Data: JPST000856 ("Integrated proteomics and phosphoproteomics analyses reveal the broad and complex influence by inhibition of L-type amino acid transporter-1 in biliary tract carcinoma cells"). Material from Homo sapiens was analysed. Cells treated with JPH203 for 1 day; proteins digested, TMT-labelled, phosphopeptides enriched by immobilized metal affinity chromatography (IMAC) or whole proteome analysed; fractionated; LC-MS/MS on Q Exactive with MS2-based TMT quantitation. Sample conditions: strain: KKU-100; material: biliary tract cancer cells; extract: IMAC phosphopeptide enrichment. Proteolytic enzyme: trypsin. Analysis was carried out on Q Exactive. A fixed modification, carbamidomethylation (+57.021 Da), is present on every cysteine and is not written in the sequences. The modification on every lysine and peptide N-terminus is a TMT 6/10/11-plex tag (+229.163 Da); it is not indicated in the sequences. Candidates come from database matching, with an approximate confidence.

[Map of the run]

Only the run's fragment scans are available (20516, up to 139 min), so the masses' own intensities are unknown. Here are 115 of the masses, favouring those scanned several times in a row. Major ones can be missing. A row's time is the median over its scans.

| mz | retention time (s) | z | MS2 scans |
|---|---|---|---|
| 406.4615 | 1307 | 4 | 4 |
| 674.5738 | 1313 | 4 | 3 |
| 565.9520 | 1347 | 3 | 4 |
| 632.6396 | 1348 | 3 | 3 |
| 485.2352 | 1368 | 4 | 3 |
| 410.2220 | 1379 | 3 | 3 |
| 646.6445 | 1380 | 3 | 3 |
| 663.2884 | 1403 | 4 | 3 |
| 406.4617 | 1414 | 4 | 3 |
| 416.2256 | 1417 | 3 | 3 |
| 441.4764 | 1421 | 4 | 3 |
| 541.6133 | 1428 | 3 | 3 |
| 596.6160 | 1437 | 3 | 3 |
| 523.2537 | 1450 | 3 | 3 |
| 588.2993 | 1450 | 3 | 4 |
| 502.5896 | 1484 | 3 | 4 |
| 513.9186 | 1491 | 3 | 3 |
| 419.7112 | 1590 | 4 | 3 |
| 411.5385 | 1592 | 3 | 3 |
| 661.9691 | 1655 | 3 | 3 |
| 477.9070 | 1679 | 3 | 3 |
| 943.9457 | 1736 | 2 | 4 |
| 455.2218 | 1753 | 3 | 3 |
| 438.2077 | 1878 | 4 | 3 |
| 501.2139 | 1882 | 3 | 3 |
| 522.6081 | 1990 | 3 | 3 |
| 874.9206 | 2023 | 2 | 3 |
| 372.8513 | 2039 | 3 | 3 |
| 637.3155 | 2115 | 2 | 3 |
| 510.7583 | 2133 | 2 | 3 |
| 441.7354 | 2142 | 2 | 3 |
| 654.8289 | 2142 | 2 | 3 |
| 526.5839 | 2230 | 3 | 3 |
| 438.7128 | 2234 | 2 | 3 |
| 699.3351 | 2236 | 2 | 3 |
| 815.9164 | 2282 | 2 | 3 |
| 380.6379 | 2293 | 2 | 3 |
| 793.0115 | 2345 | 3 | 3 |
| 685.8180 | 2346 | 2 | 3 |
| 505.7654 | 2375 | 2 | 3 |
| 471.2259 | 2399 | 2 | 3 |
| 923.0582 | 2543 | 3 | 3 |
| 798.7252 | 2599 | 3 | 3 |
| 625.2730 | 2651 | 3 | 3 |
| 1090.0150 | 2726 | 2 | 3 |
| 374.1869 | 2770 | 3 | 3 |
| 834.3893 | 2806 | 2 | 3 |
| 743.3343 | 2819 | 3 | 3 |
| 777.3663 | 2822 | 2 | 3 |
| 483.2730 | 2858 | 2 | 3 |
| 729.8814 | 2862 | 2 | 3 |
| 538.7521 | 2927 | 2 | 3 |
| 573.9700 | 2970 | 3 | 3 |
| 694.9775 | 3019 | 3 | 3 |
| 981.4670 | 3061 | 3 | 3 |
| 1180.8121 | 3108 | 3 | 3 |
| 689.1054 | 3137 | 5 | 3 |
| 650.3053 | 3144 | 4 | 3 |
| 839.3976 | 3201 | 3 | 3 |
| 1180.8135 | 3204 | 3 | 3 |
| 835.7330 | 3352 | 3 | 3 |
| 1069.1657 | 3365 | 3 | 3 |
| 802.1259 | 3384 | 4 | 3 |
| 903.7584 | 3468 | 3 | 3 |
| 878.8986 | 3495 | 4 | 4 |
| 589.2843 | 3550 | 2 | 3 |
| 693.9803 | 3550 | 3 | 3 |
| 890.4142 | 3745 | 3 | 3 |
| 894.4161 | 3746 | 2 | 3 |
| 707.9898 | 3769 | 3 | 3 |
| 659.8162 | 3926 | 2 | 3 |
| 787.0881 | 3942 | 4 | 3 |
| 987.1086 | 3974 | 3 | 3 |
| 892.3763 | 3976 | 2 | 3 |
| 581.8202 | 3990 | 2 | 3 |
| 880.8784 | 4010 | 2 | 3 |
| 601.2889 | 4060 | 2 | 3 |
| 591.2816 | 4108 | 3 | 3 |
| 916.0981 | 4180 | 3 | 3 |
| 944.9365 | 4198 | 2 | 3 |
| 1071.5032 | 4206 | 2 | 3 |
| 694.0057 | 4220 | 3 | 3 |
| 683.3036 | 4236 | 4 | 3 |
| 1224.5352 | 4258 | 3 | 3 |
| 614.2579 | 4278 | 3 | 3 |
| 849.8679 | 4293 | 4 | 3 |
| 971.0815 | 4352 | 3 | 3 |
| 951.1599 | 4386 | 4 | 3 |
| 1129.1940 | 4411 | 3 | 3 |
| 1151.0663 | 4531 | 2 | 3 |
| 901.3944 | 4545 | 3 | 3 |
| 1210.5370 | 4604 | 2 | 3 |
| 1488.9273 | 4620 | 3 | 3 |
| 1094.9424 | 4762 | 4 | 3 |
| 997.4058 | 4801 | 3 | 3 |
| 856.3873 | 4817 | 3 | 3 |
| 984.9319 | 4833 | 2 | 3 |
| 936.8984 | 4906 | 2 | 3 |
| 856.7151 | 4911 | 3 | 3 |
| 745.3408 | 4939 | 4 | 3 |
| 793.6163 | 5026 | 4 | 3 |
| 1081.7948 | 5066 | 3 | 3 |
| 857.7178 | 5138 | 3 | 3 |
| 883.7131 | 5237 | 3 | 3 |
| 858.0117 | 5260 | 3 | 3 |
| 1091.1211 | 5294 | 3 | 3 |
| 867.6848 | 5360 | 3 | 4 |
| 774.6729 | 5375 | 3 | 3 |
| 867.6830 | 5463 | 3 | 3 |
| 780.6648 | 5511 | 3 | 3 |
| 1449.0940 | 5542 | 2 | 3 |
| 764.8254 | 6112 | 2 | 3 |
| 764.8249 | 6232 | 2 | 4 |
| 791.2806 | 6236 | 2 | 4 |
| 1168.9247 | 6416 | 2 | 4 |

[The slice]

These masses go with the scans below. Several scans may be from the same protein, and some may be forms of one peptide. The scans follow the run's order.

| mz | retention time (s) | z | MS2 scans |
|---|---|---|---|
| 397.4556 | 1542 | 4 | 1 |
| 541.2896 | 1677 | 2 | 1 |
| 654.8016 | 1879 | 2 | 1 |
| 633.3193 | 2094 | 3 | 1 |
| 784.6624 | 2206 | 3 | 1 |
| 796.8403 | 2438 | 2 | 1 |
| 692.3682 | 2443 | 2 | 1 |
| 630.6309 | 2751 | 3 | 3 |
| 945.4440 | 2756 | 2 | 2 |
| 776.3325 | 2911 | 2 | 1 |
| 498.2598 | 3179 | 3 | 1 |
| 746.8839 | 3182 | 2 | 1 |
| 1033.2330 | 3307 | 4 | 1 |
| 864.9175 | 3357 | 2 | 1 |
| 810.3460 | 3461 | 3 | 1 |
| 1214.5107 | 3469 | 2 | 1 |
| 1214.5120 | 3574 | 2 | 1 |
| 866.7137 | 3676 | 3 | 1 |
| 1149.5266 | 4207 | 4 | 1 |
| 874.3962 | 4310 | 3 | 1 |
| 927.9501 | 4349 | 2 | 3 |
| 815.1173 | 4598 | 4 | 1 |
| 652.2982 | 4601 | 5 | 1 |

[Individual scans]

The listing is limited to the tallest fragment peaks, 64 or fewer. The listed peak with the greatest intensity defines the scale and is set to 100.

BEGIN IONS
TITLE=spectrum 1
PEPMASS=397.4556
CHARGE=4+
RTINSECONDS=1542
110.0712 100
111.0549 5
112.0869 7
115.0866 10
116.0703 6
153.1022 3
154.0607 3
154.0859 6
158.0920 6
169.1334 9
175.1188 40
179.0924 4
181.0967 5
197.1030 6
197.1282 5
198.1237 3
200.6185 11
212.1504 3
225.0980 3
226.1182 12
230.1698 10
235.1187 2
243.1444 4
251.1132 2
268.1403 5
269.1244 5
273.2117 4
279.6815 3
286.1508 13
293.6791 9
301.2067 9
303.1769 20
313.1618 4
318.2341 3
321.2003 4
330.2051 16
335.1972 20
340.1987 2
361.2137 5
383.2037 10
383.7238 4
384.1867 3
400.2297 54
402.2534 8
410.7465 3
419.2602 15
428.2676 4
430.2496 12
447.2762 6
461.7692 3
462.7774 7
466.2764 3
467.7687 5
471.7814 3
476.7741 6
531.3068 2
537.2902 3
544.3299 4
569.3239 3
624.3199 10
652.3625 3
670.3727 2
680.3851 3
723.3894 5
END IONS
Peak annotations: y(1) +R 175.1188 | y(2) +Q 303.1769 | y(3) +P 400.2297 | y(3)^2 200.6185 | y(4) +H 537.2902 | y(5) +S 624.3199 | y(6) +V 723.3894 | b(1) +A 301.2067 | b(2) +E 430.2496 | b(3)^2 +R 293.6791 | b(4)^2 +T[Phospho] 384.1867 | y(1)-NH3 158.0920 | y(2)-NH3 286.1508 | y(3)-NH3 383.2037 | b(3)-NH3 569.3239 | b(4)-H3PO4^2 335.1972 | b(5)-H3PO4^2 383.7238 | b(7)-H3PO4^2 476.7741 | a(1) 273.2117 | a(2) 402.2534 | int PV-CO 169.1334 | int SH-CO 197.1030 | int PV 197.1282 | int PQ-CO 198.1237 | int SH 225.0980 | int PQ 226.1182 | int HP 235.1187 | immonium H 110.0712 | immonium R-NH3 112.0869 | whole tag 230.1698
Peptide: AERT[Phospho]PVSHPQR
Reliability: 99%
Protein: Uncharacterized protein KIAA1671 (KIAA1671, Q9BY89)

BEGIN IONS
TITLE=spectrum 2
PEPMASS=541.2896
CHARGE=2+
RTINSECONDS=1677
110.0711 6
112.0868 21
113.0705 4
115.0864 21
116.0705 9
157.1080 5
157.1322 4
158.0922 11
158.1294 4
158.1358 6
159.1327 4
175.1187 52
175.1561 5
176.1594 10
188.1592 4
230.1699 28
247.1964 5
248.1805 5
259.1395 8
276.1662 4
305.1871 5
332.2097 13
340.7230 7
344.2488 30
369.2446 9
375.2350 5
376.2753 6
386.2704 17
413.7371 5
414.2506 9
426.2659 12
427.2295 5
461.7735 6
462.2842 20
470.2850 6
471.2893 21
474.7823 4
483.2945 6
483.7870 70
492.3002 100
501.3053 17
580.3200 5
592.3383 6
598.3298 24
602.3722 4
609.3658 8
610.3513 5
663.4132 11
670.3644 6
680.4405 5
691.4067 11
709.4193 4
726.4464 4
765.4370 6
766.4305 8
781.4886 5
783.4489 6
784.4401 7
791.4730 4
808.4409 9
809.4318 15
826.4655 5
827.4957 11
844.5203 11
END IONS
Peak annotations: y(1) +R 175.1187 | y(2) +T 276.1662 | y(3) +V 375.2350 | b(1) +R 386.2704 | y(1)-H2O 157.1080 | y(1)-NH3 158.0922 | y(2)-NH3 259.1395 | y(6)-H3PO4 598.3298 | b(2)-NH3 426.2659 | b(4)-H3PO4 609.3658 | b(4)-H3PO4^2 305.1871 | precursor-H3PO4^2 492.3002 | immonium R-NH3 112.0868 | whole tag 230.1699
Peptide: RGPS[Phospho]VTR
Reliability: 95%
Protein: Chloride channel protein 2 (CLCN2, P51788)

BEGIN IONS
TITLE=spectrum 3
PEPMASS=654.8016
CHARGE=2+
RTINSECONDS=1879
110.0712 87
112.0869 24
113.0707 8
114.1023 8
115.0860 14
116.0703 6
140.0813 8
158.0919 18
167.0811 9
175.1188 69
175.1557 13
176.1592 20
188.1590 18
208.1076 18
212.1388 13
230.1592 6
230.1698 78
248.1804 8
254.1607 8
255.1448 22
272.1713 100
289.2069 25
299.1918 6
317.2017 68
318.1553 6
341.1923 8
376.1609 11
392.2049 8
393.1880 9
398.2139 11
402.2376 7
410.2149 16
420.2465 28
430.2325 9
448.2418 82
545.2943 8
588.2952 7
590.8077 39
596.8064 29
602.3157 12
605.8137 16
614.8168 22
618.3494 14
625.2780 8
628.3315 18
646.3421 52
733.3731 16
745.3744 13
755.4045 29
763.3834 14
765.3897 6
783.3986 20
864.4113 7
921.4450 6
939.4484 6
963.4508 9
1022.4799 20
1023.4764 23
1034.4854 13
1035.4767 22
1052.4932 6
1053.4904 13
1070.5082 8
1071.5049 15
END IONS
Peak annotations: y(1) +R 175.1188 | y(2) +P 272.1713 | b(1) +S 317.2017 | b(2) +M 448.2418 | b(3) +P 545.2943 | b(4) +T 646.3421 | b(5) +H 783.3986 | b(5)^2 392.2049 | y(1)-NH3 158.0919 | y(2)-H2O 254.1607 | y(2)-NH3 255.1448 | y(3)-H3PO4 341.1923 | y(7)-H3PO4 763.3834 | b(2)-H2O 430.2325 | b(4)-H2O 628.3315 | b(5)-H2O 765.3897 | b(7)-H3PO4 939.4484 | a(1) 289.2069 | a(2) 420.2465 | a(4) 618.3494 | a(5) 755.4045 | precursor-H3PO4^2 605.8137 | immonium H 110.0712 | immonium R-NH3 112.0869 | whole tag 230.1698
Peptide: SMPTHSS[Phospho]PR
Reliability: 98%
Protein: CLIP-associating protein 2 (CLASP2, O75122)

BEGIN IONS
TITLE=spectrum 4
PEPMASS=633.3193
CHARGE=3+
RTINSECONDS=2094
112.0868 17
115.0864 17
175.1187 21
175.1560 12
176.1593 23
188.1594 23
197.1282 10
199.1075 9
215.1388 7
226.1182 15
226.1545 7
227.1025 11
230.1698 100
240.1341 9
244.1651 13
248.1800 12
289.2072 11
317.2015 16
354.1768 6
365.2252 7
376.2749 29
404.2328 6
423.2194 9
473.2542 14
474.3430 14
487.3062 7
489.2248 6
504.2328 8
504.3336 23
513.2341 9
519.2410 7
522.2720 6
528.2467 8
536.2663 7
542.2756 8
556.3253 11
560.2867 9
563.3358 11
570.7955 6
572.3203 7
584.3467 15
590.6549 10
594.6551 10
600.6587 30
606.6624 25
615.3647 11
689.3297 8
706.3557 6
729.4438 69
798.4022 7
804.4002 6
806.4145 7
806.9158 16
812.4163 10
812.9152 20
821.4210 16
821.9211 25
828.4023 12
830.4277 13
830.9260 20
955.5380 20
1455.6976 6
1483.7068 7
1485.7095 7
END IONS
Peak annotations: y(1) +K 376.2749 | y(2) +Q 504.3336 | y(4) +PQ 729.4438 | y(4)^2 365.2252 | y(6) +PE 955.5380 | y(7)^2 +R 556.3253 | b(1) +S 317.2015 | b(2) +S 404.2328 | y(2)-NH3 487.3062 | y(3)-NH3 615.3647 | b(3)-H3PO4 473.2542 | b(4)-H3PO4 560.2867 | b(5)-H3PO4 689.3297 | b(6)-H3PO4^2 423.2194 | b(8)-H3PO4^2 536.2663 | a(1) 289.2072 | precursor-H3PO4^3 600.6587 | int PQQ 354.1768 | immonium R-NH3 112.0868 | whole tag 230.1698
Peptide: SSS[Phospho]SERPEPQQK
Reliability: 65%
Runners-up: SSSS[Phospho]ERPEPQQK (30%)
Protein: SRSF protein kinase 2 (SRPK2, P78362)

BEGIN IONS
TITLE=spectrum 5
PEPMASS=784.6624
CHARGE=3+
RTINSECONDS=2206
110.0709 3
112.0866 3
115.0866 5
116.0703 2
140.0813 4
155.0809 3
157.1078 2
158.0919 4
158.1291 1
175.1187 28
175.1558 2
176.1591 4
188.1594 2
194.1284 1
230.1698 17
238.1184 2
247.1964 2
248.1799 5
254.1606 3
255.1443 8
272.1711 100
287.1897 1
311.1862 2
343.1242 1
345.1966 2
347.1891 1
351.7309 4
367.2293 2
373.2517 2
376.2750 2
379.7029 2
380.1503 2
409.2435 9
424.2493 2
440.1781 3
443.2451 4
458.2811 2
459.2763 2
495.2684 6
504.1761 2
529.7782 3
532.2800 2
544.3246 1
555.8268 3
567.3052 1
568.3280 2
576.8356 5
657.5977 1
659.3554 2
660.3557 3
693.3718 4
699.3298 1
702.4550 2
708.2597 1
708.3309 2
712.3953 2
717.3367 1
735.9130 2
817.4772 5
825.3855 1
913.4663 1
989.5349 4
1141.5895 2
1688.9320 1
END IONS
Peak annotations: y(1) +R 175.1187 | y(2) +P 272.1711 | b(2) +KD 702.4550 | b(2)^2 351.7309 | b(3) +D 817.4772 | b(3)^2 409.2435 | b(5) +GD 989.5349 | b(5)^2 495.2684 | y(1)-H2O 157.1078 | y(1)-NH3 158.0919 | y(2)-H2O 254.1606 | y(2)-NH3 255.1443 | y(9)-CH4SO 825.3855 | b(6)-H3PO4^2 529.7782 | int GP 155.0809 | int PGM[Oxidation]SD 504.1761 | immonium R-NH3 112.0866 | whole tag 230.1698
Peptide: KDDGDS[Phospho]M[Oxidation]CGGPGM[Oxidation]SDPR
Reliability: 75%
Runners-up: KDDGDSM[Oxidation]CGGPGM[Oxidation]S[Phospho]DPR (10%)
Protein: CLIP-associating protein 2 (CLASP2, O75122)

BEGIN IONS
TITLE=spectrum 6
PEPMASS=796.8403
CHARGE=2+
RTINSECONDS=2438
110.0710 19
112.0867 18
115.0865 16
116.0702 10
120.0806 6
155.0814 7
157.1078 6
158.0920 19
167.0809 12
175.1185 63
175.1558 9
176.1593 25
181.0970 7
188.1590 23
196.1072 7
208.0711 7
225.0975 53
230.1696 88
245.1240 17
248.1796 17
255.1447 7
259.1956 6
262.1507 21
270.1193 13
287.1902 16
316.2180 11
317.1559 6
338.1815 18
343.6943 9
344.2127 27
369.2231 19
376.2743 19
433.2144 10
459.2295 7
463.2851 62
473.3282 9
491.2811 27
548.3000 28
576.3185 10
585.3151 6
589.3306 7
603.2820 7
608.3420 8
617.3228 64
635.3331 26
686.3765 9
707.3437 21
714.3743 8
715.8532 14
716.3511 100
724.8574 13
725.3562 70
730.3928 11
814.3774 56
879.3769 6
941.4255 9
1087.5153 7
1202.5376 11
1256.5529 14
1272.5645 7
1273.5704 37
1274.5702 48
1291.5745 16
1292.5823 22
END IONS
Peak annotations: y(1) +R 175.1185 | y(2) +S 262.1507 | b(1) +G 287.1902 | b(2) +G 344.2127 | b(3) +F 491.2811 | b(4) +G 548.3000 | b(5) +S 635.3331 | y(1)-H2O 157.1078 | y(1)-NH3 158.0920 | y(2)-NH3 245.1240 | y(5)-CH4SO 459.2295 | b(5)-H2O 617.3228 | b(6)-H2O 714.3743 | a(1) 259.1956 | a(2) 316.2180 | a(3) 463.2851 | immonium R-NH3 112.0867 | immonium F 120.0806 | whole tag 230.1696
Peptide: GGFGSPGGGS[Phospho]GGM[Oxidation]SR
Reliability: 75%
Runners-up: GGFGS[Phospho]PGGGSGGM[Oxidation]SR (20%)
Protein: Transcription elongation factor SPT5 (SUPT5H, O00267)

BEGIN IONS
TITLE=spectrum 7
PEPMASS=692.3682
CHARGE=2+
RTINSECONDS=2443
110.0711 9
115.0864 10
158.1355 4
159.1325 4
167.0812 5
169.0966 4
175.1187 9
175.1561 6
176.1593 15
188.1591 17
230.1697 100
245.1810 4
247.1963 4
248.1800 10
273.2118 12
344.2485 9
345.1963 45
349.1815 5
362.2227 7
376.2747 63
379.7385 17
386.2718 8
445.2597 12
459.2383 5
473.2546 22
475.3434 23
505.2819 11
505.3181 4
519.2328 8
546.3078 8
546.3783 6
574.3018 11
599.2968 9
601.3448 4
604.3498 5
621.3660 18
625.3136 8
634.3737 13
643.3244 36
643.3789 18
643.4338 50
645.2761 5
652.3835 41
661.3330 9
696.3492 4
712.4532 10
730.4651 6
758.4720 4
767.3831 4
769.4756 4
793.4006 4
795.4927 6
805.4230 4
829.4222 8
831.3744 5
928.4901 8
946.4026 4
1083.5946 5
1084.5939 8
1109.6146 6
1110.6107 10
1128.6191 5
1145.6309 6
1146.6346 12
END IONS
Peak annotations: y(1) +K 376.2747 | y(2) +V 475.3434 | y(3) +A 546.3783 | y(4) +P 643.4338 | b(1) +D 345.1963 | b(2) +Q 473.2546 | b(3) +T 574.3018 | y(5)-H3PO4 712.4532 | y(5)-NH3 793.4006 | b(4)-H3PO4 643.3244 | a(2) 445.2597 | a(3) 546.3078 | precursor-H3PO4^2 643.3789 | whole tag 230.1697
Peptide: DQTS[Phospho]PAVK
Reliability: 95%
Protein: Uncharacterized protein KIAA1671 (KIAA1671, Q9BY89)

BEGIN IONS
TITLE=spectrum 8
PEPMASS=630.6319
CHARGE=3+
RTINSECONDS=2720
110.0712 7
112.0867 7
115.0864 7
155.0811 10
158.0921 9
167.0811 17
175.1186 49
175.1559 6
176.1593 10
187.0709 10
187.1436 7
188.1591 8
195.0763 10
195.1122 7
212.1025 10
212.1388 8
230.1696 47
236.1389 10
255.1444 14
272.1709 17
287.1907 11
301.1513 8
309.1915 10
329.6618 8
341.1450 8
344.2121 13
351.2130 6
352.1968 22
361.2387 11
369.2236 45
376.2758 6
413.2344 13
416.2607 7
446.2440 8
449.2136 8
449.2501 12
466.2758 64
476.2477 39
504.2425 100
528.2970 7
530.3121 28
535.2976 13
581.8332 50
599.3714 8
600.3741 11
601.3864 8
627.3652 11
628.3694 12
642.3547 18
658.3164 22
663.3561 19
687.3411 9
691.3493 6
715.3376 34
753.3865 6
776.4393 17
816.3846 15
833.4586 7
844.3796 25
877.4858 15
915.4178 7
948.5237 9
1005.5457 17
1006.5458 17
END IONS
Peak annotations: y(1) +R 175.1186 | y(2) +P 272.1709 | y(3) +P 369.2236 | y(4) +P 466.2758 | b(1) +G 287.1907 | b(2) +G 344.2121 | b(3) +C 504.2425 | b(5) +PG 658.3164 | b(6) +G 715.3376 | b(7) +E 844.3796 | b(8) +A 915.4178 | y(1)-NH3 158.0921 | y(2)-NH3 255.1444 | y(3)-H2O 351.2130 | y(3)-NH3 352.1968 | y(4)-NH3 449.2501 | y(6)-H3PO4 663.3561 | y(7)-H3PO4 776.4393 | y(8)-H3PO4 877.4858 | y(9)-H3PO4 948.5237 | a(3) 476.2477 | a(6) 687.3411 | a(7) 816.3846 | int PG 155.0811 | int GE 187.0709 | int PP 195.1122 | int PGG 212.1025 | int PGGE 341.1450 | immonium R-NH3 112.0867 | whole tag 230.1696
Peptide: GGCPGGEATLS[Phospho]QPPPR
Reliability: 99%
Protein: Transcription factor BTF3 (BTF3, P20290)

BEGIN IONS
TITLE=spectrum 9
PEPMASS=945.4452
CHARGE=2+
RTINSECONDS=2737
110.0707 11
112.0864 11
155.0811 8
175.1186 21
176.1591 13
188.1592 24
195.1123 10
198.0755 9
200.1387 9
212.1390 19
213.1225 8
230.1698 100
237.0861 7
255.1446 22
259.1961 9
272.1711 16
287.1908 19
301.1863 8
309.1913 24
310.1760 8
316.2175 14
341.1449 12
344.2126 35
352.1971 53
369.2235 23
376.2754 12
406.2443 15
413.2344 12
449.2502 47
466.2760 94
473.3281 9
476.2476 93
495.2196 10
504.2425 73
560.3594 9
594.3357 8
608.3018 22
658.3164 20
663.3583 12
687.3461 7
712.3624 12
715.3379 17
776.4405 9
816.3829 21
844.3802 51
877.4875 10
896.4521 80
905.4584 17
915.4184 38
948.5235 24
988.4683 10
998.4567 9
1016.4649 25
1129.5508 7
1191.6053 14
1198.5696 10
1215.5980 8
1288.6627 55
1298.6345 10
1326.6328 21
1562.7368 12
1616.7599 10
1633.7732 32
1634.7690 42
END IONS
Same neutral mass as scan 8, at another charge and at about the same time. Recurring here: that scan's b(5), b(6), b(7), b(8), y(1), y(2), y(3) and y(4).
Peak annotations: y(1) +R 175.1186 | y(2) +P 272.1711 | y(3) +P 369.2235 | y(4) +P 466.2760 | y(5) +Q 594.3357 | b(1) +G 287.1908 | b(2) +G 344.2126 | b(3) +C 504.2425 | b(5) +PG 658.3164 | b(6) +G 715.3379 | b(7) +E 844.3802 | b(8) +A 915.4184 | b(9) +T 1016.4649 | b(10) +L 1129.5508 | y(2)-NH3 255.1446 | y(3)-NH3 352.1971 | y(4)-NH3 449.2502 | y(6)-H3PO4 663.3583 | y(7)-H3PO4 776.4405 | y(8)-H3PO4 877.4875 | y(9)-H3PO4 948.5235 | y(12)-H3PO4 1191.6053 | y(13)-H3PO4 1288.6627 | b(9)-H2O 998.4567 | b(11)-H3PO4 1198.5696 | b(12)-H3PO4 1326.6328 | a(1) 259.1961 | a(2) 316.2175 | a(3) 476.2476 | a(6) 687.3461 | a(7) 816.3829 | a(9) 988.4683 | precursor-H3PO4^2 896.4521 | int PG 155.0811 | int PP 195.1123 | int PGGE 341.1449 | immonium R-NH3 112.0864 | whole tag 230.1698
Peptide: GGCPGGEATLS[Phospho]QPPPR
Reliability: 99%
Protein: Transcription factor BTF3 (BTF3, P20290)

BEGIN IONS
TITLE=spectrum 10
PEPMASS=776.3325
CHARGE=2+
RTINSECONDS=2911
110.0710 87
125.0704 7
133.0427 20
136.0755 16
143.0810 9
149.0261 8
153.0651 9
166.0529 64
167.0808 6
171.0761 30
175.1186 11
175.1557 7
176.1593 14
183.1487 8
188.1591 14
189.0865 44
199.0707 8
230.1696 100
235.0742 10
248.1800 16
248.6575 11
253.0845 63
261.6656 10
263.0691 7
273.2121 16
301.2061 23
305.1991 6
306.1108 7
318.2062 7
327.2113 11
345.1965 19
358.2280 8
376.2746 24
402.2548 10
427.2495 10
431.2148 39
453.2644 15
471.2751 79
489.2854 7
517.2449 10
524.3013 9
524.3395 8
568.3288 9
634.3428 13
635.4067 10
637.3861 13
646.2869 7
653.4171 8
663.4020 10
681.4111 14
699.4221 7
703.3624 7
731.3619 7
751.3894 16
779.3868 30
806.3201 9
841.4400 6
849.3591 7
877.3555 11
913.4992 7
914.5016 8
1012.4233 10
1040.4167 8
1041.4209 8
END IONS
Peak annotations: y(1) +M[Oxidation] 166.0529 | y(2) +S 253.0845 | b(1) +A 301.2061 | b(2) +T 402.2548 | b(5) +S[Phospho]PL 779.3868 | y(2)-CH4SO 189.0865 | y(2)-H2O 235.0742 | y(3)-H2O 306.1108 | b(3)-H3PO4 471.2751 | b(4)-H3PO4 568.3288 | b(5)-H3PO4 681.4111 | b(6)-H3PO4 841.4400 | a(1) 273.2121 | a(5) 751.3894 | immonium C(cam) 133.0427 | whole tag 230.1696
Peptide: ATS[Phospho]PLCTSTASM[Oxidation]
Reliability: 95%
Protein: CAP-Gly domain-containing linker protein 1 (CLIP1, P30622)

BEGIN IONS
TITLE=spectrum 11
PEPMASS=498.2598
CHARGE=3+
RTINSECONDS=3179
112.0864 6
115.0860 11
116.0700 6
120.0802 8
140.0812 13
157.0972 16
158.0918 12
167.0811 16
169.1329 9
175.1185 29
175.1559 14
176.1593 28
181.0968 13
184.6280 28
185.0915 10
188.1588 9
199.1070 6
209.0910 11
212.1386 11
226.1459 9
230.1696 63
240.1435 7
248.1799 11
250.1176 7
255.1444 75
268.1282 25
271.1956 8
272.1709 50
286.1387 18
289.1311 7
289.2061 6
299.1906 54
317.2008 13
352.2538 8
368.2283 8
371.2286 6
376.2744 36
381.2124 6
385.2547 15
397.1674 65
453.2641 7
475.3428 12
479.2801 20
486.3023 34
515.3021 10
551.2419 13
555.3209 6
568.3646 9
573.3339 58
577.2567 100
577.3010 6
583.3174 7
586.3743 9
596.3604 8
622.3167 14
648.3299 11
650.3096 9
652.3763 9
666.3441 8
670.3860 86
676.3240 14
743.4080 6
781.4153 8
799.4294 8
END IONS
Peak annotations: y(1) +R 175.1185 | y(2) +P 272.1709 | y(3) +L 385.2547 | y(4) +T 486.3023 | y(5) +S 573.3339 | y(6) +P 670.3860 | y(7) +E 799.4294 | b(1) +S[Phospho] 397.1674 | y(1)-NH3 158.0918 | y(2)-NH3 255.1444 | y(3)-NH3 368.2283 | y(5)-H2O 555.3209 | y(6)-H2O 652.3763 | y(7)-H2O 781.4153 | b(3)-H2O 577.2567 | b(4)-H3PO4 596.3604 | b(4)-H2O 676.3240 | int PS-CO 157.0972 | int PS-H2O 167.0811 | int PT-H2O 181.0968 | int PS 185.0915 | int PT 199.1070 | int PST-H2O 268.1282 | int PST 286.1387 | immonium R-NH3 112.0864 | whole tag 230.1696
Peptide: S[Phospho]PTVEPSTLPR
Reliability: 99%
Protein: Uncharacterized protein KIAA1671 (KIAA1671, Q9BY89)

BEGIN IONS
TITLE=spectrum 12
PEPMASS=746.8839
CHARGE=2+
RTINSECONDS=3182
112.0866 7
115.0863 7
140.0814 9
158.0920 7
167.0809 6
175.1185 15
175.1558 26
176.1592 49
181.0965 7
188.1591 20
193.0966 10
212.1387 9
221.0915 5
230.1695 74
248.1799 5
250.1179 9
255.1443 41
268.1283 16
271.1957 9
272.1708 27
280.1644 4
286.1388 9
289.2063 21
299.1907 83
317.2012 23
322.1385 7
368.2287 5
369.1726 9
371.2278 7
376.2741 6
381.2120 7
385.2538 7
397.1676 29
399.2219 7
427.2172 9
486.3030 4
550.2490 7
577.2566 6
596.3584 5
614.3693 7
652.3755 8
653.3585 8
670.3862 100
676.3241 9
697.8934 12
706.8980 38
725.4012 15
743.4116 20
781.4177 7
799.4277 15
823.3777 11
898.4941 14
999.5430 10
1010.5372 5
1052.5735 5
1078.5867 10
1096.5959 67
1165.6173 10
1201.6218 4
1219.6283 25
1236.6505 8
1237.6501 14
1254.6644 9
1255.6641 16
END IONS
Same neutral mass as scan 11, at another charge and at about the same time. Shared peaks include scan 11's b(1), y(1), y(2), y(3), y(4), y(6) and y(7).
Peak annotations: y(1) +R 175.1185 | y(2) +P 272.1708 | y(3) +L 385.2538 | y(4) +T 486.3030 | y(6) +PS 670.3862 | y(7) +E 799.4277 | y(8) +V 898.4941 | y(9) +T 999.5430 | y(10) +P 1096.5959 | b(1) +S[Phospho] 397.1676 | b(5) 823.3777 | y(1)-NH3 158.0920 | y(2)-NH3 255.1443 | y(3)-NH3 368.2287 | y(6)-H2O 652.3755 | y(6)-NH3 653.3585 | y(7)-H2O 781.4177 | y(10)-H2O 1078.5867 | b(3)-H2O 577.2566 | b(4)-H3PO4 596.3584 | b(4)-H2O 676.3241 | b(5)-H3PO4 725.4012 | b(8)-H3PO4 1010.5372 | a(1) 369.1726 | precursor-H3PO4^2 697.8934 | int PST-H2O 268.1283 | int PST 286.1388 | int PSTL 399.2219 | int PTVE 427.2172 | immonium R-NH3 112.0866 | whole tag 230.1695
Peptide: S[Phospho]PTVEPSTLPR
Reliability: 99%
Protein: Uncharacterized protein KIAA1671 (KIAA1671, Q9BY89)

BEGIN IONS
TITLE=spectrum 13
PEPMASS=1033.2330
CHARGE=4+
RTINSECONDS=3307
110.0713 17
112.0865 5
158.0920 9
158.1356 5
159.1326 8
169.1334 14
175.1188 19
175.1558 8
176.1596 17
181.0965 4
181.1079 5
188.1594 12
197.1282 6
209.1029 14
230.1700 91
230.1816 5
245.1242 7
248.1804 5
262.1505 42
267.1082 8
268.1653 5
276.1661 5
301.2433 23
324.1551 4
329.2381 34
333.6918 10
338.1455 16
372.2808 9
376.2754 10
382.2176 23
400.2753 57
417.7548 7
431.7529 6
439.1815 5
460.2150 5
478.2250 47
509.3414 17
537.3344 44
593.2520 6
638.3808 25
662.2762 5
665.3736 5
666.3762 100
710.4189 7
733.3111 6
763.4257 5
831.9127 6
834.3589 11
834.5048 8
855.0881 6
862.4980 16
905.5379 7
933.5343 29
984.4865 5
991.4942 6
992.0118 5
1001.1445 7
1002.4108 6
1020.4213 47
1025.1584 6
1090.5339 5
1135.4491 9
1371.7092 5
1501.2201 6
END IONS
Peak annotations: y(1) +R 175.1188 | y(2) +S 262.1505 | y(4) +SE 478.2250 | y(5) +D 593.2520 | b(1) +V 329.2381 | b(2) +A 400.2753 | b(3) +H 537.3344 | b(4) +E 666.3762 | b(4)^2 333.6918 | b(5) +P 763.4257 | b(5)^2 382.2176 | b(6) +V 862.4980 | b(6)^2 431.7529 | b(7) +A 933.5343 | b(11) 1371.7092 | y(1)-NH3 158.0920 | y(2)-NH3 245.1242 | y(4)-H2O 460.2150 | y(6)-H3PO4 662.2762 | y(7)-H3PO4 733.3111 | y(8)-H3PO4 834.3589 | y(10)-H3PO4 1020.4213 | y(11)-H3PO4 1135.4491 | y(14)-H3PO4^2 831.9127 | a(1) 301.2433 | a(2) 372.2808 | a(3) 509.3414 | a(4) 638.3808 | a(6) 834.5048 | a(7) 905.5379 | int PV-CO 169.1334 | int AH-CO 181.1079 | int PV 197.1282 | int AH 209.1029 | int HE 267.1082 | int PVA 268.1653 | int PPE 324.1551 | int AHE 338.1455 | int PPED 439.1815 | immonium H 110.0713 | immonium R-NH3 112.0865 | whole tag 230.1700
Peptide: VAHEPVAPPEDKES[Phospho]ESEAKVDGETAS[Phospho]DSESR
Reliability: 50%
Runners-up: VAHEPVAPPEDKESES[Phospho]EAKVDGETAS[Phospho]DSESR (45%)
Protein: Phosphatidate cytidylyltransferase 2 (CDS2, O95674)

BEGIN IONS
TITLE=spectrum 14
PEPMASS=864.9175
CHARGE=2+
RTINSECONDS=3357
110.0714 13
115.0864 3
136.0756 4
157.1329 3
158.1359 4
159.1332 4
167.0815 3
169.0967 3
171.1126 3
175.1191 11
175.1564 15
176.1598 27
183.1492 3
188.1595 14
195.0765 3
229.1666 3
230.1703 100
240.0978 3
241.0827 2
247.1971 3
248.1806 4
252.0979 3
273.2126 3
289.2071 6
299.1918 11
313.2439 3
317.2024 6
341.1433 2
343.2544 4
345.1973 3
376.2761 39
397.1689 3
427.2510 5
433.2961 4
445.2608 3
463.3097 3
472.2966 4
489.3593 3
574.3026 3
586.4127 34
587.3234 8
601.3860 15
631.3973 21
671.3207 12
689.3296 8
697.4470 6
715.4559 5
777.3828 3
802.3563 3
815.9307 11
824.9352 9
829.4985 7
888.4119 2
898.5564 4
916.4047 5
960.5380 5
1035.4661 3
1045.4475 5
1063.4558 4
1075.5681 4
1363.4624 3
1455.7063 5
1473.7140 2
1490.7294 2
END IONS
Peak annotations: y(1) +K 376.2761 | y(2) +L 489.3593 | y(3) +P 586.4127 | y(4) +E 715.4559 | y(5) +N 829.4985 | y(6) +M 960.5380 | y(7) +D 1075.5681 | b(1) +S[Phospho] 397.1689 | y(4)-H2O 697.4470 | b(2)-H3PO4 427.2510 | b(4)-H3PO4 671.3207 | b(5)-H3PO4 802.3563 | b(6)-H3PO4 916.4047 | b(7)-H3PO4 1045.4475 | precursor-H3PO4^2 815.9307 | int NEP 341.1433 | whole tag 230.1703
Peptide: S[Phospho]QEDMNEPLK
Reliability: 99%
Protein: CLIP-associating protein 2 (CLASP2, O75122)

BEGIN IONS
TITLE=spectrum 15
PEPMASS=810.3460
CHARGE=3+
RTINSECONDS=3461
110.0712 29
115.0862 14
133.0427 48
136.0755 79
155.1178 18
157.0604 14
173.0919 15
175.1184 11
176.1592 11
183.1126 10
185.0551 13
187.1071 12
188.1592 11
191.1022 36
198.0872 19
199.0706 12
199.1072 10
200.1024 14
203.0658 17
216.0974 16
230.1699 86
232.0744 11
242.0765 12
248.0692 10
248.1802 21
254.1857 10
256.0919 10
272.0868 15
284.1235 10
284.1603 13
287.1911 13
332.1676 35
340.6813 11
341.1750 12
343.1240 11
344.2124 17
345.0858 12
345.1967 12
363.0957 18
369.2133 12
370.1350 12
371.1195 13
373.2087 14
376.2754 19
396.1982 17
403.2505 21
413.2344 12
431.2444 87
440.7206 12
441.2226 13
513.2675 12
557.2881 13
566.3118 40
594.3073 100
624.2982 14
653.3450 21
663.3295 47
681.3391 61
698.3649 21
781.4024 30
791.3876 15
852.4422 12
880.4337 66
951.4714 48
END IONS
Peak annotations: y(2) +TA 191.1022 | b(1) +G 287.1911 | b(2) +G 344.2124 | b(3) +S 431.2444 | b(4) +Y 594.3073 | b(5) +S 681.3391 | b(7) +QA 880.4337 | b(8) +A 951.4714 | y(2)-H2O 173.0919 | y(4)-H3PO4 373.2087 | b(3)-H2O 413.2344 | b(5)-H2O 663.3295 | b(6)-H2O 791.3876 | a(3) 403.2505 | a(4) 566.3118 | a(5) 653.3450 | a(7) 852.4422 | int SD-H2O 185.0551 | int SQ-H2O 198.0872 | int QA 200.1024 | int SD 203.0658 | int SQ 216.0974 | int AC 232.0744 | int CS 248.0692 | int CSD-H2O 345.0858 | int CSD 363.0957 | immonium C(cam) 133.0427 | immonium Y 136.0755 | whole tag 230.1699
Peptide: GGSYSQAACSDSAQGSDVS[Phospho]LTA isolated at M+1
Reliability: 50%
Runners-up: GGSYSQAACSDS[Phospho]AQGSDVSLTA isolated at M+1 (15%); GGSYSQAACSDSAQGS[Phospho]DVSLTA isolated at M+1 (15%); GGSYSQAACS[Phospho]DSAQGSDVSLTA isolated at M+1 (10%)
Protein: HLA class I histocompatibility antigen, B alpha chain (HLA-B, P01889)

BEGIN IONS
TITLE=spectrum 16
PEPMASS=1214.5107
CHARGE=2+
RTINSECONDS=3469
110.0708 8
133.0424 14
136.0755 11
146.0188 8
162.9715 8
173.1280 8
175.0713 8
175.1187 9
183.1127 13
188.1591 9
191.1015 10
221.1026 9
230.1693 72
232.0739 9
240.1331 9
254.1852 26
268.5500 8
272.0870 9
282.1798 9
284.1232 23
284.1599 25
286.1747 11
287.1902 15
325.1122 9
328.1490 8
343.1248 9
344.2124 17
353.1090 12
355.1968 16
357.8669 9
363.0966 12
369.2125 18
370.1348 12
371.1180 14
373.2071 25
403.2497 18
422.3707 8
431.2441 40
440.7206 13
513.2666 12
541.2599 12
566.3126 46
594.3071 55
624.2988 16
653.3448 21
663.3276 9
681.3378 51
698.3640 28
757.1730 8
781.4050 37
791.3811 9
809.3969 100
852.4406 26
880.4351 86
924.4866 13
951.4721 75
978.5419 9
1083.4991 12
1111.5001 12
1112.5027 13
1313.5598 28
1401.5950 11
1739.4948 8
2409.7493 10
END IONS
Peak annotations: y(2) +TA 191.1015 | b(1) +G 287.1902 | b(2) +G 344.2124 | b(3) +S 431.2441 | b(4) +Y 594.3071 | b(5) +S 681.3378 | b(6) +Q 809.3969 | b(7) +A 880.4351 | b(8) +A 951.4721 | b(9) +C 1111.5001 | b(11) +SD 1313.5598 | y(3)-H2O 286.1747 | y(4)-H3PO4 373.2071 | b(5)-H2O 663.3276 | b(6)-H2O 791.3811 | a(3) 403.2497 | a(4) 566.3126 | a(5) 653.3448 | a(6) 781.4050 | a(7) 852.4406 | a(9) 1083.4991 | int AC 232.0739 | int CSD 363.0966 | immonium C(cam) 133.0424 | immonium Y 136.0755 | whole tag 230.1693 | b(9) M+1 1112.5027
Peptide: GGSYSQAACSDSAQGSDVS[Phospho]LTA
Reliability: 60%
Runners-up: GGSYSQAACSDSAQGS[Phospho]DVSLTA (25%); GGSYSQAACSDS[Phospho]AQGSDVSLTA (15%)
Protein: HLA class I histocompatibility antigen, B alpha chain (HLA-B, P01889)

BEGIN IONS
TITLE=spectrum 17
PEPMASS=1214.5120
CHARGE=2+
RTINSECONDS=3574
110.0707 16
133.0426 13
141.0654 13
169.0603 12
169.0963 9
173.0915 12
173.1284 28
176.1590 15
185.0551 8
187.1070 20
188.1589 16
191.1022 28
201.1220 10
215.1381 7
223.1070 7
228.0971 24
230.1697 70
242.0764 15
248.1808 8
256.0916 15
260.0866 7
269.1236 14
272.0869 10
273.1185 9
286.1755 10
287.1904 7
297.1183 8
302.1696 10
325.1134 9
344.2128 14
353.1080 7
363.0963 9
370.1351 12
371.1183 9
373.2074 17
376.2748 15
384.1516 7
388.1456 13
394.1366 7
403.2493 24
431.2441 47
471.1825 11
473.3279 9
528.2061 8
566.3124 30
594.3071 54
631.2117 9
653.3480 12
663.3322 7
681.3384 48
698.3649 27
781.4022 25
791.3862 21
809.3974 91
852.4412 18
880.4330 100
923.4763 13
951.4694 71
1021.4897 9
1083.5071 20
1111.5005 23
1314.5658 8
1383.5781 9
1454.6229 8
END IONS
Peak annotations: y(2) +TA 191.1022 | y(4) +S[Phospho]L 471.1825 | b(1) +G 287.1904 | b(2) +G 344.2128 | b(3) +S 431.2441 | b(4) +Y 594.3071 | b(5) +S 681.3384 | b(6) +Q 809.3974 | b(7) +A 880.4330 | b(8) +A 951.4694 | b(9) +C 1111.5005 | y(2)-H2O 173.0915 | y(3)-H2O 286.1755 | y(4)-H3PO4 373.2074 | b(5)-H2O 663.3322 | b(6)-H2O 791.3862 | a(3) 403.2493 | a(4) 566.3124 | a(5) 653.3480 | a(6) 781.4022 | a(7) 852.4412 | a(8) 923.4763 | a(9) 1083.5071 | int LT 215.1381 | int GSD-H2O 242.0764 | int GSD 260.0866 | int QGS 273.1185 | int CSD 363.0963 | int QGSD 388.1456 | immonium C(cam) 133.0426 | whole tag 230.1697
Peptide: GGSYSQAACSDSAQGSDVS[Phospho]LTA
Reliability: 80%
Runners-up: GGSYSQAACSDSAQGSDVSLT[Phospho]A (5%); GGSYSQAACSDSAQGS[Phospho]DVSLTA (5%)
Protein: HLA class I histocompatibility antigen, B alpha chain (HLA-B, P01889)

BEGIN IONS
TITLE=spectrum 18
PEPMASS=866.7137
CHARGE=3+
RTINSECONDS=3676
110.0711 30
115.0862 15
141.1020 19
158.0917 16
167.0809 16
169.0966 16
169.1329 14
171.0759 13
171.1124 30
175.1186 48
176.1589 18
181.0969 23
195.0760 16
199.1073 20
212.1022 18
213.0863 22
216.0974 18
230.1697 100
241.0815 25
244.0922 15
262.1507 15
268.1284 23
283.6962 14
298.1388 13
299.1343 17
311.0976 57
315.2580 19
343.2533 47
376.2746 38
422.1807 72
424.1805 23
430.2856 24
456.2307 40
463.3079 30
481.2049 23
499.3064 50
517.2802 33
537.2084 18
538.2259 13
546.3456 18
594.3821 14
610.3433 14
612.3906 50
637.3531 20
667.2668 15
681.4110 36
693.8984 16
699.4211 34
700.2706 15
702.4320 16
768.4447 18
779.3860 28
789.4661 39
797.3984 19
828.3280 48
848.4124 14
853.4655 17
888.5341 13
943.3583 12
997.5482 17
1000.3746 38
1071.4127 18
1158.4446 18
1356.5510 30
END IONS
Peak annotations: y(1) +R 175.1186 | y(2) +S 262.1507 | y(3) +C 422.1807 | y(4) +D 537.2084 | y(5) +Y 700.2706 | y(6) +Q 828.3280 | y(7) +D 943.3583 | y(8) +G 1000.3746 | y(9) +A 1071.4127 | y(10) +S 1158.4446 | y(12) +PT 1356.5510 | b(1) +L 343.2533 | b(2) +S 430.2856 | b(5) +S[Phospho]LS 797.3984 | y(1)-NH3 158.0917 | b(3)-H3PO4 499.3064 | b(4)-H3PO4 612.3906 | b(5)-H3PO4 699.4211 | b(5)-H2O 779.3860 | a(1) 315.2580 | int SAG 216.0974 | int AGD 244.0922 | whole tag 230.1697
Peptide: LSS[Phospho]LSSQTEPTSAGDQYDCSR
Reliability: 90%
Runners-up: LSSLS[Phospho]SQTEPTSAGDQYDCSR (5%)
Protein: Uncharacterized protein KIAA1671 (KIAA1671, Q9BY89)

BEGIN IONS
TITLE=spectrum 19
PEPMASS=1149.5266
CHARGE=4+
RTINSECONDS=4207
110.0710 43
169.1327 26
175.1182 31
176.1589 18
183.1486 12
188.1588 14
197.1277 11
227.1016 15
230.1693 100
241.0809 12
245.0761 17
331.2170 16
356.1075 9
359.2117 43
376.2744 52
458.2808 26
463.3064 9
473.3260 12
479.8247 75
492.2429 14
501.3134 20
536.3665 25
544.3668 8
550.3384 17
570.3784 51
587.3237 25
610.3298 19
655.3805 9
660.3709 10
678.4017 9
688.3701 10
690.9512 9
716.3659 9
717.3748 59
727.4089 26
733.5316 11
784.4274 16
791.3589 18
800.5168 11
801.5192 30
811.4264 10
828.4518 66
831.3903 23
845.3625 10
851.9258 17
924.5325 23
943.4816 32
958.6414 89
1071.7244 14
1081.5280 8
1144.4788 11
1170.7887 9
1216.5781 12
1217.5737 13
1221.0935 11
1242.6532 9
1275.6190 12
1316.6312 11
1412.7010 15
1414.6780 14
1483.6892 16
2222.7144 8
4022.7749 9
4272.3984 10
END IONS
Peak annotations: y(1) +R 175.1182 | y(4) +VLN 501.3134 | y(6) +PE 727.4089 | y(7) +T 828.4518 | y(8) +D 943.4816 | y(11) +SAD 1216.5781 | y(13) +PV 1412.7010 | b(1) +E 359.2117 | b(5) 791.3589 | b(7)^2 +AK 610.3298 | b(9)^2 +VD 717.3748 | y(7)-NH3 811.4264 | b(12)-H3PO4^2 851.9258 | a(1) 331.2170 | whole tag 230.1693 | y(11) M+1 1217.5737
Peptide: ESESEAKVDGET[Phospho]ASDSESRAES[Phospho]APLPVSADDTPEVLNR isolated at M+2
Reliability: 20%
Runners-up: ESESEAKVDGET[Phospho]AS[Phospho]DSESRAESAPLPVSADDTPEVLNR isolated at M+2 (15%); ESESEAKVDGET[Phospho]ASDSES[Phospho]RAESAPLPVSADDTPEVLNR isolated at M+2 (15%); ESESEAKVDGET[Phospho]ASDS[Phospho]ESRAESAPLPVSADDTPEVLNR isolated at M+2 (15%)
Protein: Phosphatidate cytidylyltransferase 2 (CDS2, O95674), if the peptide is right

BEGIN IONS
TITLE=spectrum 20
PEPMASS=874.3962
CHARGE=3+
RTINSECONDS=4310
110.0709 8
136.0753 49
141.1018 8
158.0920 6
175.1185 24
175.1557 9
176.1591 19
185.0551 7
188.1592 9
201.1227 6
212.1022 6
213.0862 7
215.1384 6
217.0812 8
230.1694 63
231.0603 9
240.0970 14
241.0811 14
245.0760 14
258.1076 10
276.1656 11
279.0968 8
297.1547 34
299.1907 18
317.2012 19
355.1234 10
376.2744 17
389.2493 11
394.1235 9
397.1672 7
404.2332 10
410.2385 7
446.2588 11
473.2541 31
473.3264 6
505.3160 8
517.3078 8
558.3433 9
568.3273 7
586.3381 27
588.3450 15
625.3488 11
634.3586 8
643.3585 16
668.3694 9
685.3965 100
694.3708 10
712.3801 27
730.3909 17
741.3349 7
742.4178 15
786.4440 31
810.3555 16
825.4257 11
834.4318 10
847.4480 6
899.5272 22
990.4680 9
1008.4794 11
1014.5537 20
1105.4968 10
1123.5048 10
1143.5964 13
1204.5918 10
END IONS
Peak annotations: y(1) +R 175.1185 | y(2) +T 276.1656 | y(3) +L 389.2493 | y(4) +Q 517.3078 | y(5) +A 588.3450 | y(6) +P 685.3965 | y(7) +T 786.4440 | y(8) +L 899.5272 | y(9) +D 1014.5537 | y(10) +E 1143.5964 | b(1) +S 317.2012 | b(2) +S 404.2332 | b(5) +S[Phospho]LG 741.3349 | y(1)-NH3 158.0920 | y(6)-NH3 668.3694 | b(3)-H3PO4 473.2541 | b(4)-H3PO4 586.3381 | b(5)-H3PO4 643.3585 | b(6)-H3PO4 730.3909 | b(6)-H2O 810.3555 | b(8)-H3PO4 1008.4794 | b(9)-H3PO4 1123.5048 | int LT 215.1384 | int DE-CO 217.0812 | int DD 231.0603 | int EQ-H2O 240.0970 | int DE 245.0760 | int EQ 258.1076 | int YD 279.0968 | int PAQ 297.1547 | int YDD 394.1235 | int PAQL 410.2385 | immonium Y 136.0753 | whole tag 230.1694
Peptide: SSS[Phospho]LGSYDDEQEDLTPAQLTR
Reliability: 95%
Protein: Protein FAM13A (FAM13A, O94988)

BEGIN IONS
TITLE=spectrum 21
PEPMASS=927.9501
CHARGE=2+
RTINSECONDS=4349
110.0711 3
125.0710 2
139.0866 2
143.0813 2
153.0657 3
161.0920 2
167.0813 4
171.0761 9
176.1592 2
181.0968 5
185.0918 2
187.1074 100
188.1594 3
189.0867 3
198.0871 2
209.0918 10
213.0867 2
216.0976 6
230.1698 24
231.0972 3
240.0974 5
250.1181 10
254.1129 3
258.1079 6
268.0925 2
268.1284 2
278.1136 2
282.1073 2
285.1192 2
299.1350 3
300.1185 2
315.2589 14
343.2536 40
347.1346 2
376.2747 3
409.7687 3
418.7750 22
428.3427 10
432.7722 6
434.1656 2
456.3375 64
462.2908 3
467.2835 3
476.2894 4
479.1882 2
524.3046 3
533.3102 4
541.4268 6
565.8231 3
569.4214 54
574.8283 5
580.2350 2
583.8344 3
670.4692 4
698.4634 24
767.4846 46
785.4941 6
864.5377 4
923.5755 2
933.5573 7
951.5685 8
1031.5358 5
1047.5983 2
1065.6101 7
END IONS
Peak annotations: y(2) +PA 187.1074 | b(1) +L 343.2536 | b(2) +I 456.3375 | b(3) +I 569.4214 | b(4) +E 698.4634 | b(5)-H3PO4 767.4846 | b(6)-H3PO4 864.5377 | b(7)-H3PO4 951.5685 | b(7)-H2O 1031.5358 | b(8)-H3PO4 1065.6101 | a(1) 315.2589 | a(2) 428.3427 | a(3) 541.4268 | a(4) 670.4692 | int TS-CO 161.0920 | int PS-H2O 167.0813 | int TS-H2O 171.0761 | int PS 185.0918 | int TS 189.0867 | int NT-H2O 198.0871 | int TE-H2O 213.0867 | int NT 216.0976 | int TE 231.0972 | int PSN 299.1350 | whole tag 230.1698
Peptide: LIIES[Phospho]PSNTSSTEPA
Reliability: 95%
Protein: Coilin (COIL, P38432)

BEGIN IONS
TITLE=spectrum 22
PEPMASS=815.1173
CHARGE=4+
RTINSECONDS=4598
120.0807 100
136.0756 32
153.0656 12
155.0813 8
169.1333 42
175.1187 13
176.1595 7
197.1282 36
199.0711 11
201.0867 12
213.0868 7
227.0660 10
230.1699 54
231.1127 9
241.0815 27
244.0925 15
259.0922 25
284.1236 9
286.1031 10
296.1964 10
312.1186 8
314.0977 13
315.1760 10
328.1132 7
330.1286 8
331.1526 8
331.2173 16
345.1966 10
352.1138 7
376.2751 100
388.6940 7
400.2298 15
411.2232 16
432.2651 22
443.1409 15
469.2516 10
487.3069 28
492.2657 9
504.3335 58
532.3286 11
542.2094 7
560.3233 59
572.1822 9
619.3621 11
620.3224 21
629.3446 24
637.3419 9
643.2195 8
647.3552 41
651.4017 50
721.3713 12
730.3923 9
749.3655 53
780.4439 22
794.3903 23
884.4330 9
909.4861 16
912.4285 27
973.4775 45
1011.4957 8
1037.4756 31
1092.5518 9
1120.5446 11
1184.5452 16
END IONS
Peak annotations: y(1) +K 376.2751 | y(2) +Q 504.3335 | y(3) +F 651.4017 | y(4) +E 780.4439 | y(5) +E 909.4861 | b(1) +T 331.2173 | b(2) +T 432.2651 | b(3) +Q 560.3233 | b(4) +S 647.3552 | b(5) +M[Oxidation] 794.3903 | b(7) +QD 1037.4756 | b(8) +F 1184.5452 | y(2)-NH3 487.3069 | b(4)-H2O 629.3446 | b(5)-CH4SO 730.3923 | b(7)-CH4SO 973.4775 | b(8)-CH4SO 1120.5446 | a(3) 532.3286 | a(4) 619.3621 | int PV-CO 169.1333 | int PV 197.1282 | int EA 201.0867 | int EE-H2O 241.0815 | int QD 244.0925 | int EE 259.0922 | int PVV 296.1964 | int EEA-H2O 312.1186 | int EEA 330.1286 | int PVVD 411.2232 | immonium F 120.0807 | whole tag 230.1699
Peptide: TTQSM[Oxidation]QDFPVVDS[Phospho]EEEAEEEFQK
Reliability: 99%
Protein: Tuftelin-interacting protein 11 (TFIP11, Q9UBB9)

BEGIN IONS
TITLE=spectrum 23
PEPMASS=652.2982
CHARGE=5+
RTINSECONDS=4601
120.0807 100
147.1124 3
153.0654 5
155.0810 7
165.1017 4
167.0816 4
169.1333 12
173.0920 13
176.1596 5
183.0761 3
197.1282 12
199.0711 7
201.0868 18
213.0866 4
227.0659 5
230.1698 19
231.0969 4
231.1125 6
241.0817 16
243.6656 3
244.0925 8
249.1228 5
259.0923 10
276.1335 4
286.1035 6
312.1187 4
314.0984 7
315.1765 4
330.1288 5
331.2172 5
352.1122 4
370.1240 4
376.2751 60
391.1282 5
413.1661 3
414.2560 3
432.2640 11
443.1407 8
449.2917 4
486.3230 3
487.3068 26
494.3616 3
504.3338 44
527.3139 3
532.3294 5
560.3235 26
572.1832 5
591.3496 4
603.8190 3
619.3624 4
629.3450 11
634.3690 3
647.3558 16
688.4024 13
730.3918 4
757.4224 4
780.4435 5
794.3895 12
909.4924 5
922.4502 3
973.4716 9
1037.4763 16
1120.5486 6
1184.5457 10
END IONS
The same neutral mass as scan 22, in a different charge state and at about the same time. The peaks in common include scan 22's b(4), b(5), b(7), b(8), y(1), y(2), y(4) and y(5).
Peak annotations: y(1) +K 376.2751 | y(2) +Q 504.3338 | y(4) +EF 780.4435 | y(5) +E 909.4924 | b(1) +T 331.2172 | b(2) +T 432.2640 | b(3) +Q 560.3235 | b(4) +S 647.3558 | b(5) +M[Oxidation] 794.3895 | b(6) +Q 922.4502 | b(7) +D 1037.4763 | b(8) +F 1184.5457 | y(2)-H2O 486.3230 | y(2)-NH3 487.3068 | y(3)-NH3 634.3690 | b(2)-H2O 414.2560 | b(4)-H2O 629.3450 | b(5)-CH4SO 730.3918 | b(7)-CH4SO 973.4716 | b(8)-CH4SO 1120.5486 | a(3) 532.3294 | a(4) 619.3624 | int PV-CO 169.1333 | int EA-CO 173.0920 | int EA-H2O 183.0761 | int PV 197.1282 | int EA 201.0868 | int EE-CO 231.0969 | int EE-H2O 241.0817 | int QD 244.0925 | int EE 259.0923 | int FQ 276.1335 | int EEA-H2O 312.1187 | int EEA 330.1288 | int M[Oxidation]QD 391.1282 | immonium F 120.0807 | whole tag 230.1698
Peptide: TTQSM[Oxidation]QDFPVVDS[Phospho]EEEAEEEFQK
Reliability: 99%
Protein: Tuftelin-interacting protein 11 (TFIP11, Q9UBB9)

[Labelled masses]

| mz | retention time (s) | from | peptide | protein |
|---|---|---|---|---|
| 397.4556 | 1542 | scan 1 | AERT[Phospho]PVSHPQR | KIAA1671 |
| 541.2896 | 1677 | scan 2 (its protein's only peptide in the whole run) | RGPS[Phospho]VTR | CLCN2 (rests on one peptide) |
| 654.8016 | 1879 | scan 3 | SMPTHSS[Phospho]PR | CLASP2 |
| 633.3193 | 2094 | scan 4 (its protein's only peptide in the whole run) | SSS[Phospho]SERPEPQQK (site uncertain) | SRPK2 (rests on one peptide) |
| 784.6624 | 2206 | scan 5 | KDDGDS[Phospho]M[Oxidation]CGGPGM[Oxidation]SDPR (site uncertain) | CLASP2 |
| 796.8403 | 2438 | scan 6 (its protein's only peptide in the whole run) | GGFGSPGGGS[Phospho]GGM[Oxidation]SR (site uncertain) | SUPT5H (rests on one peptide) |
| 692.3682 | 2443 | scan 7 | DQTS[Phospho]PAVK | KIAA1671 |
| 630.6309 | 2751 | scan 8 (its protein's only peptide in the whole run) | GGCPGGEATLS[Phospho]QPPPR | BTF3 (rests on one peptide) |
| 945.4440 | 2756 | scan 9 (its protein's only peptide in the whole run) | GGCPGGEATLS[Phospho]QPPPR | BTF3 (rests on one peptide) |
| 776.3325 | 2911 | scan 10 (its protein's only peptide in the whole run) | ATS[Phospho]PLCTSTASM[Oxidation] | CLIP1 (rests on one peptide) |
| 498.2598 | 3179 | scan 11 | S[Phospho]PTVEPSTLPR | KIAA1671 |
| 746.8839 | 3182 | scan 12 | S[Phospho]PTVEPSTLPR | KIAA1671 |
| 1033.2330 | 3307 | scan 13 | VAHEPVAPPEDKES[Phospho]ESEAKVDGETAS[Phospho]DSESR (site uncertain) | CDS2 |
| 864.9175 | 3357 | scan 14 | S[Phospho]QEDMNEPLK | CLASP2 |
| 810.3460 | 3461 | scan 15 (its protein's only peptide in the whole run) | GGSYSQAACSDSAQGSDVS[Phospho]LTA isolated at M+1 (site uncertain) | HLA-B (rests on one peptide) |
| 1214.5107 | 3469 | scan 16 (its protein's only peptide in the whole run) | GGSYSQAACSDSAQGSDVS[Phospho]LTA (site uncertain) | HLA-B (rests on one peptide) |
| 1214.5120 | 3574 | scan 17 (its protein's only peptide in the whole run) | GGSYSQAACSDSAQGSDVS[Phospho]LTA (site uncertain) | HLA-B (rests on one peptide) |
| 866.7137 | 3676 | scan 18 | LSS[Phospho]LSSQTEPTSAGDQYDCSR (site uncertain) | KIAA1671 |
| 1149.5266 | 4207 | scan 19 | ESESEAKVDGET[Phospho]ASDSESRAES[Phospho]APLPVSADDTPEVLNR isolated at M+2 (only a guess) | CDS2, if the peptide is right |
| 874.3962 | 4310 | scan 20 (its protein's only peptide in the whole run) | SSS[Phospho]LGSYDDEQEDLTPAQLTR | FAM13A (rests on one peptide) |
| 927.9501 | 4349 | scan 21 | LIIES[Phospho]PSNTSSTEPA | COIL |
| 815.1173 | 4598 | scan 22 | TTQSM[Oxidation]QDFPVVDS[Phospho]EEEAEEEFQK | TFIP11 |
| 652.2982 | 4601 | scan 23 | TTQSM[Oxidation]QDFPVVDS[Phospho]EEEAEEEFQK | TFIP11 |

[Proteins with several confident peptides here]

- Scans 1, 7, 11, 12 and 18: 4 peptides of Uncharacterized protein KIAA1671 (KIAA1671, Q9BY89). These scans cover residues 1009-1016, 1224-1234, 1572-1592 and 1710-1720 of its 1806 residues.
- Scans 3, 5 and 14: 3 peptides of CLIP-associating protein 2 (CLASP2, O75122). These scans cover residues 955-964, 969-985 and 1007-1015 of its 1294 residues.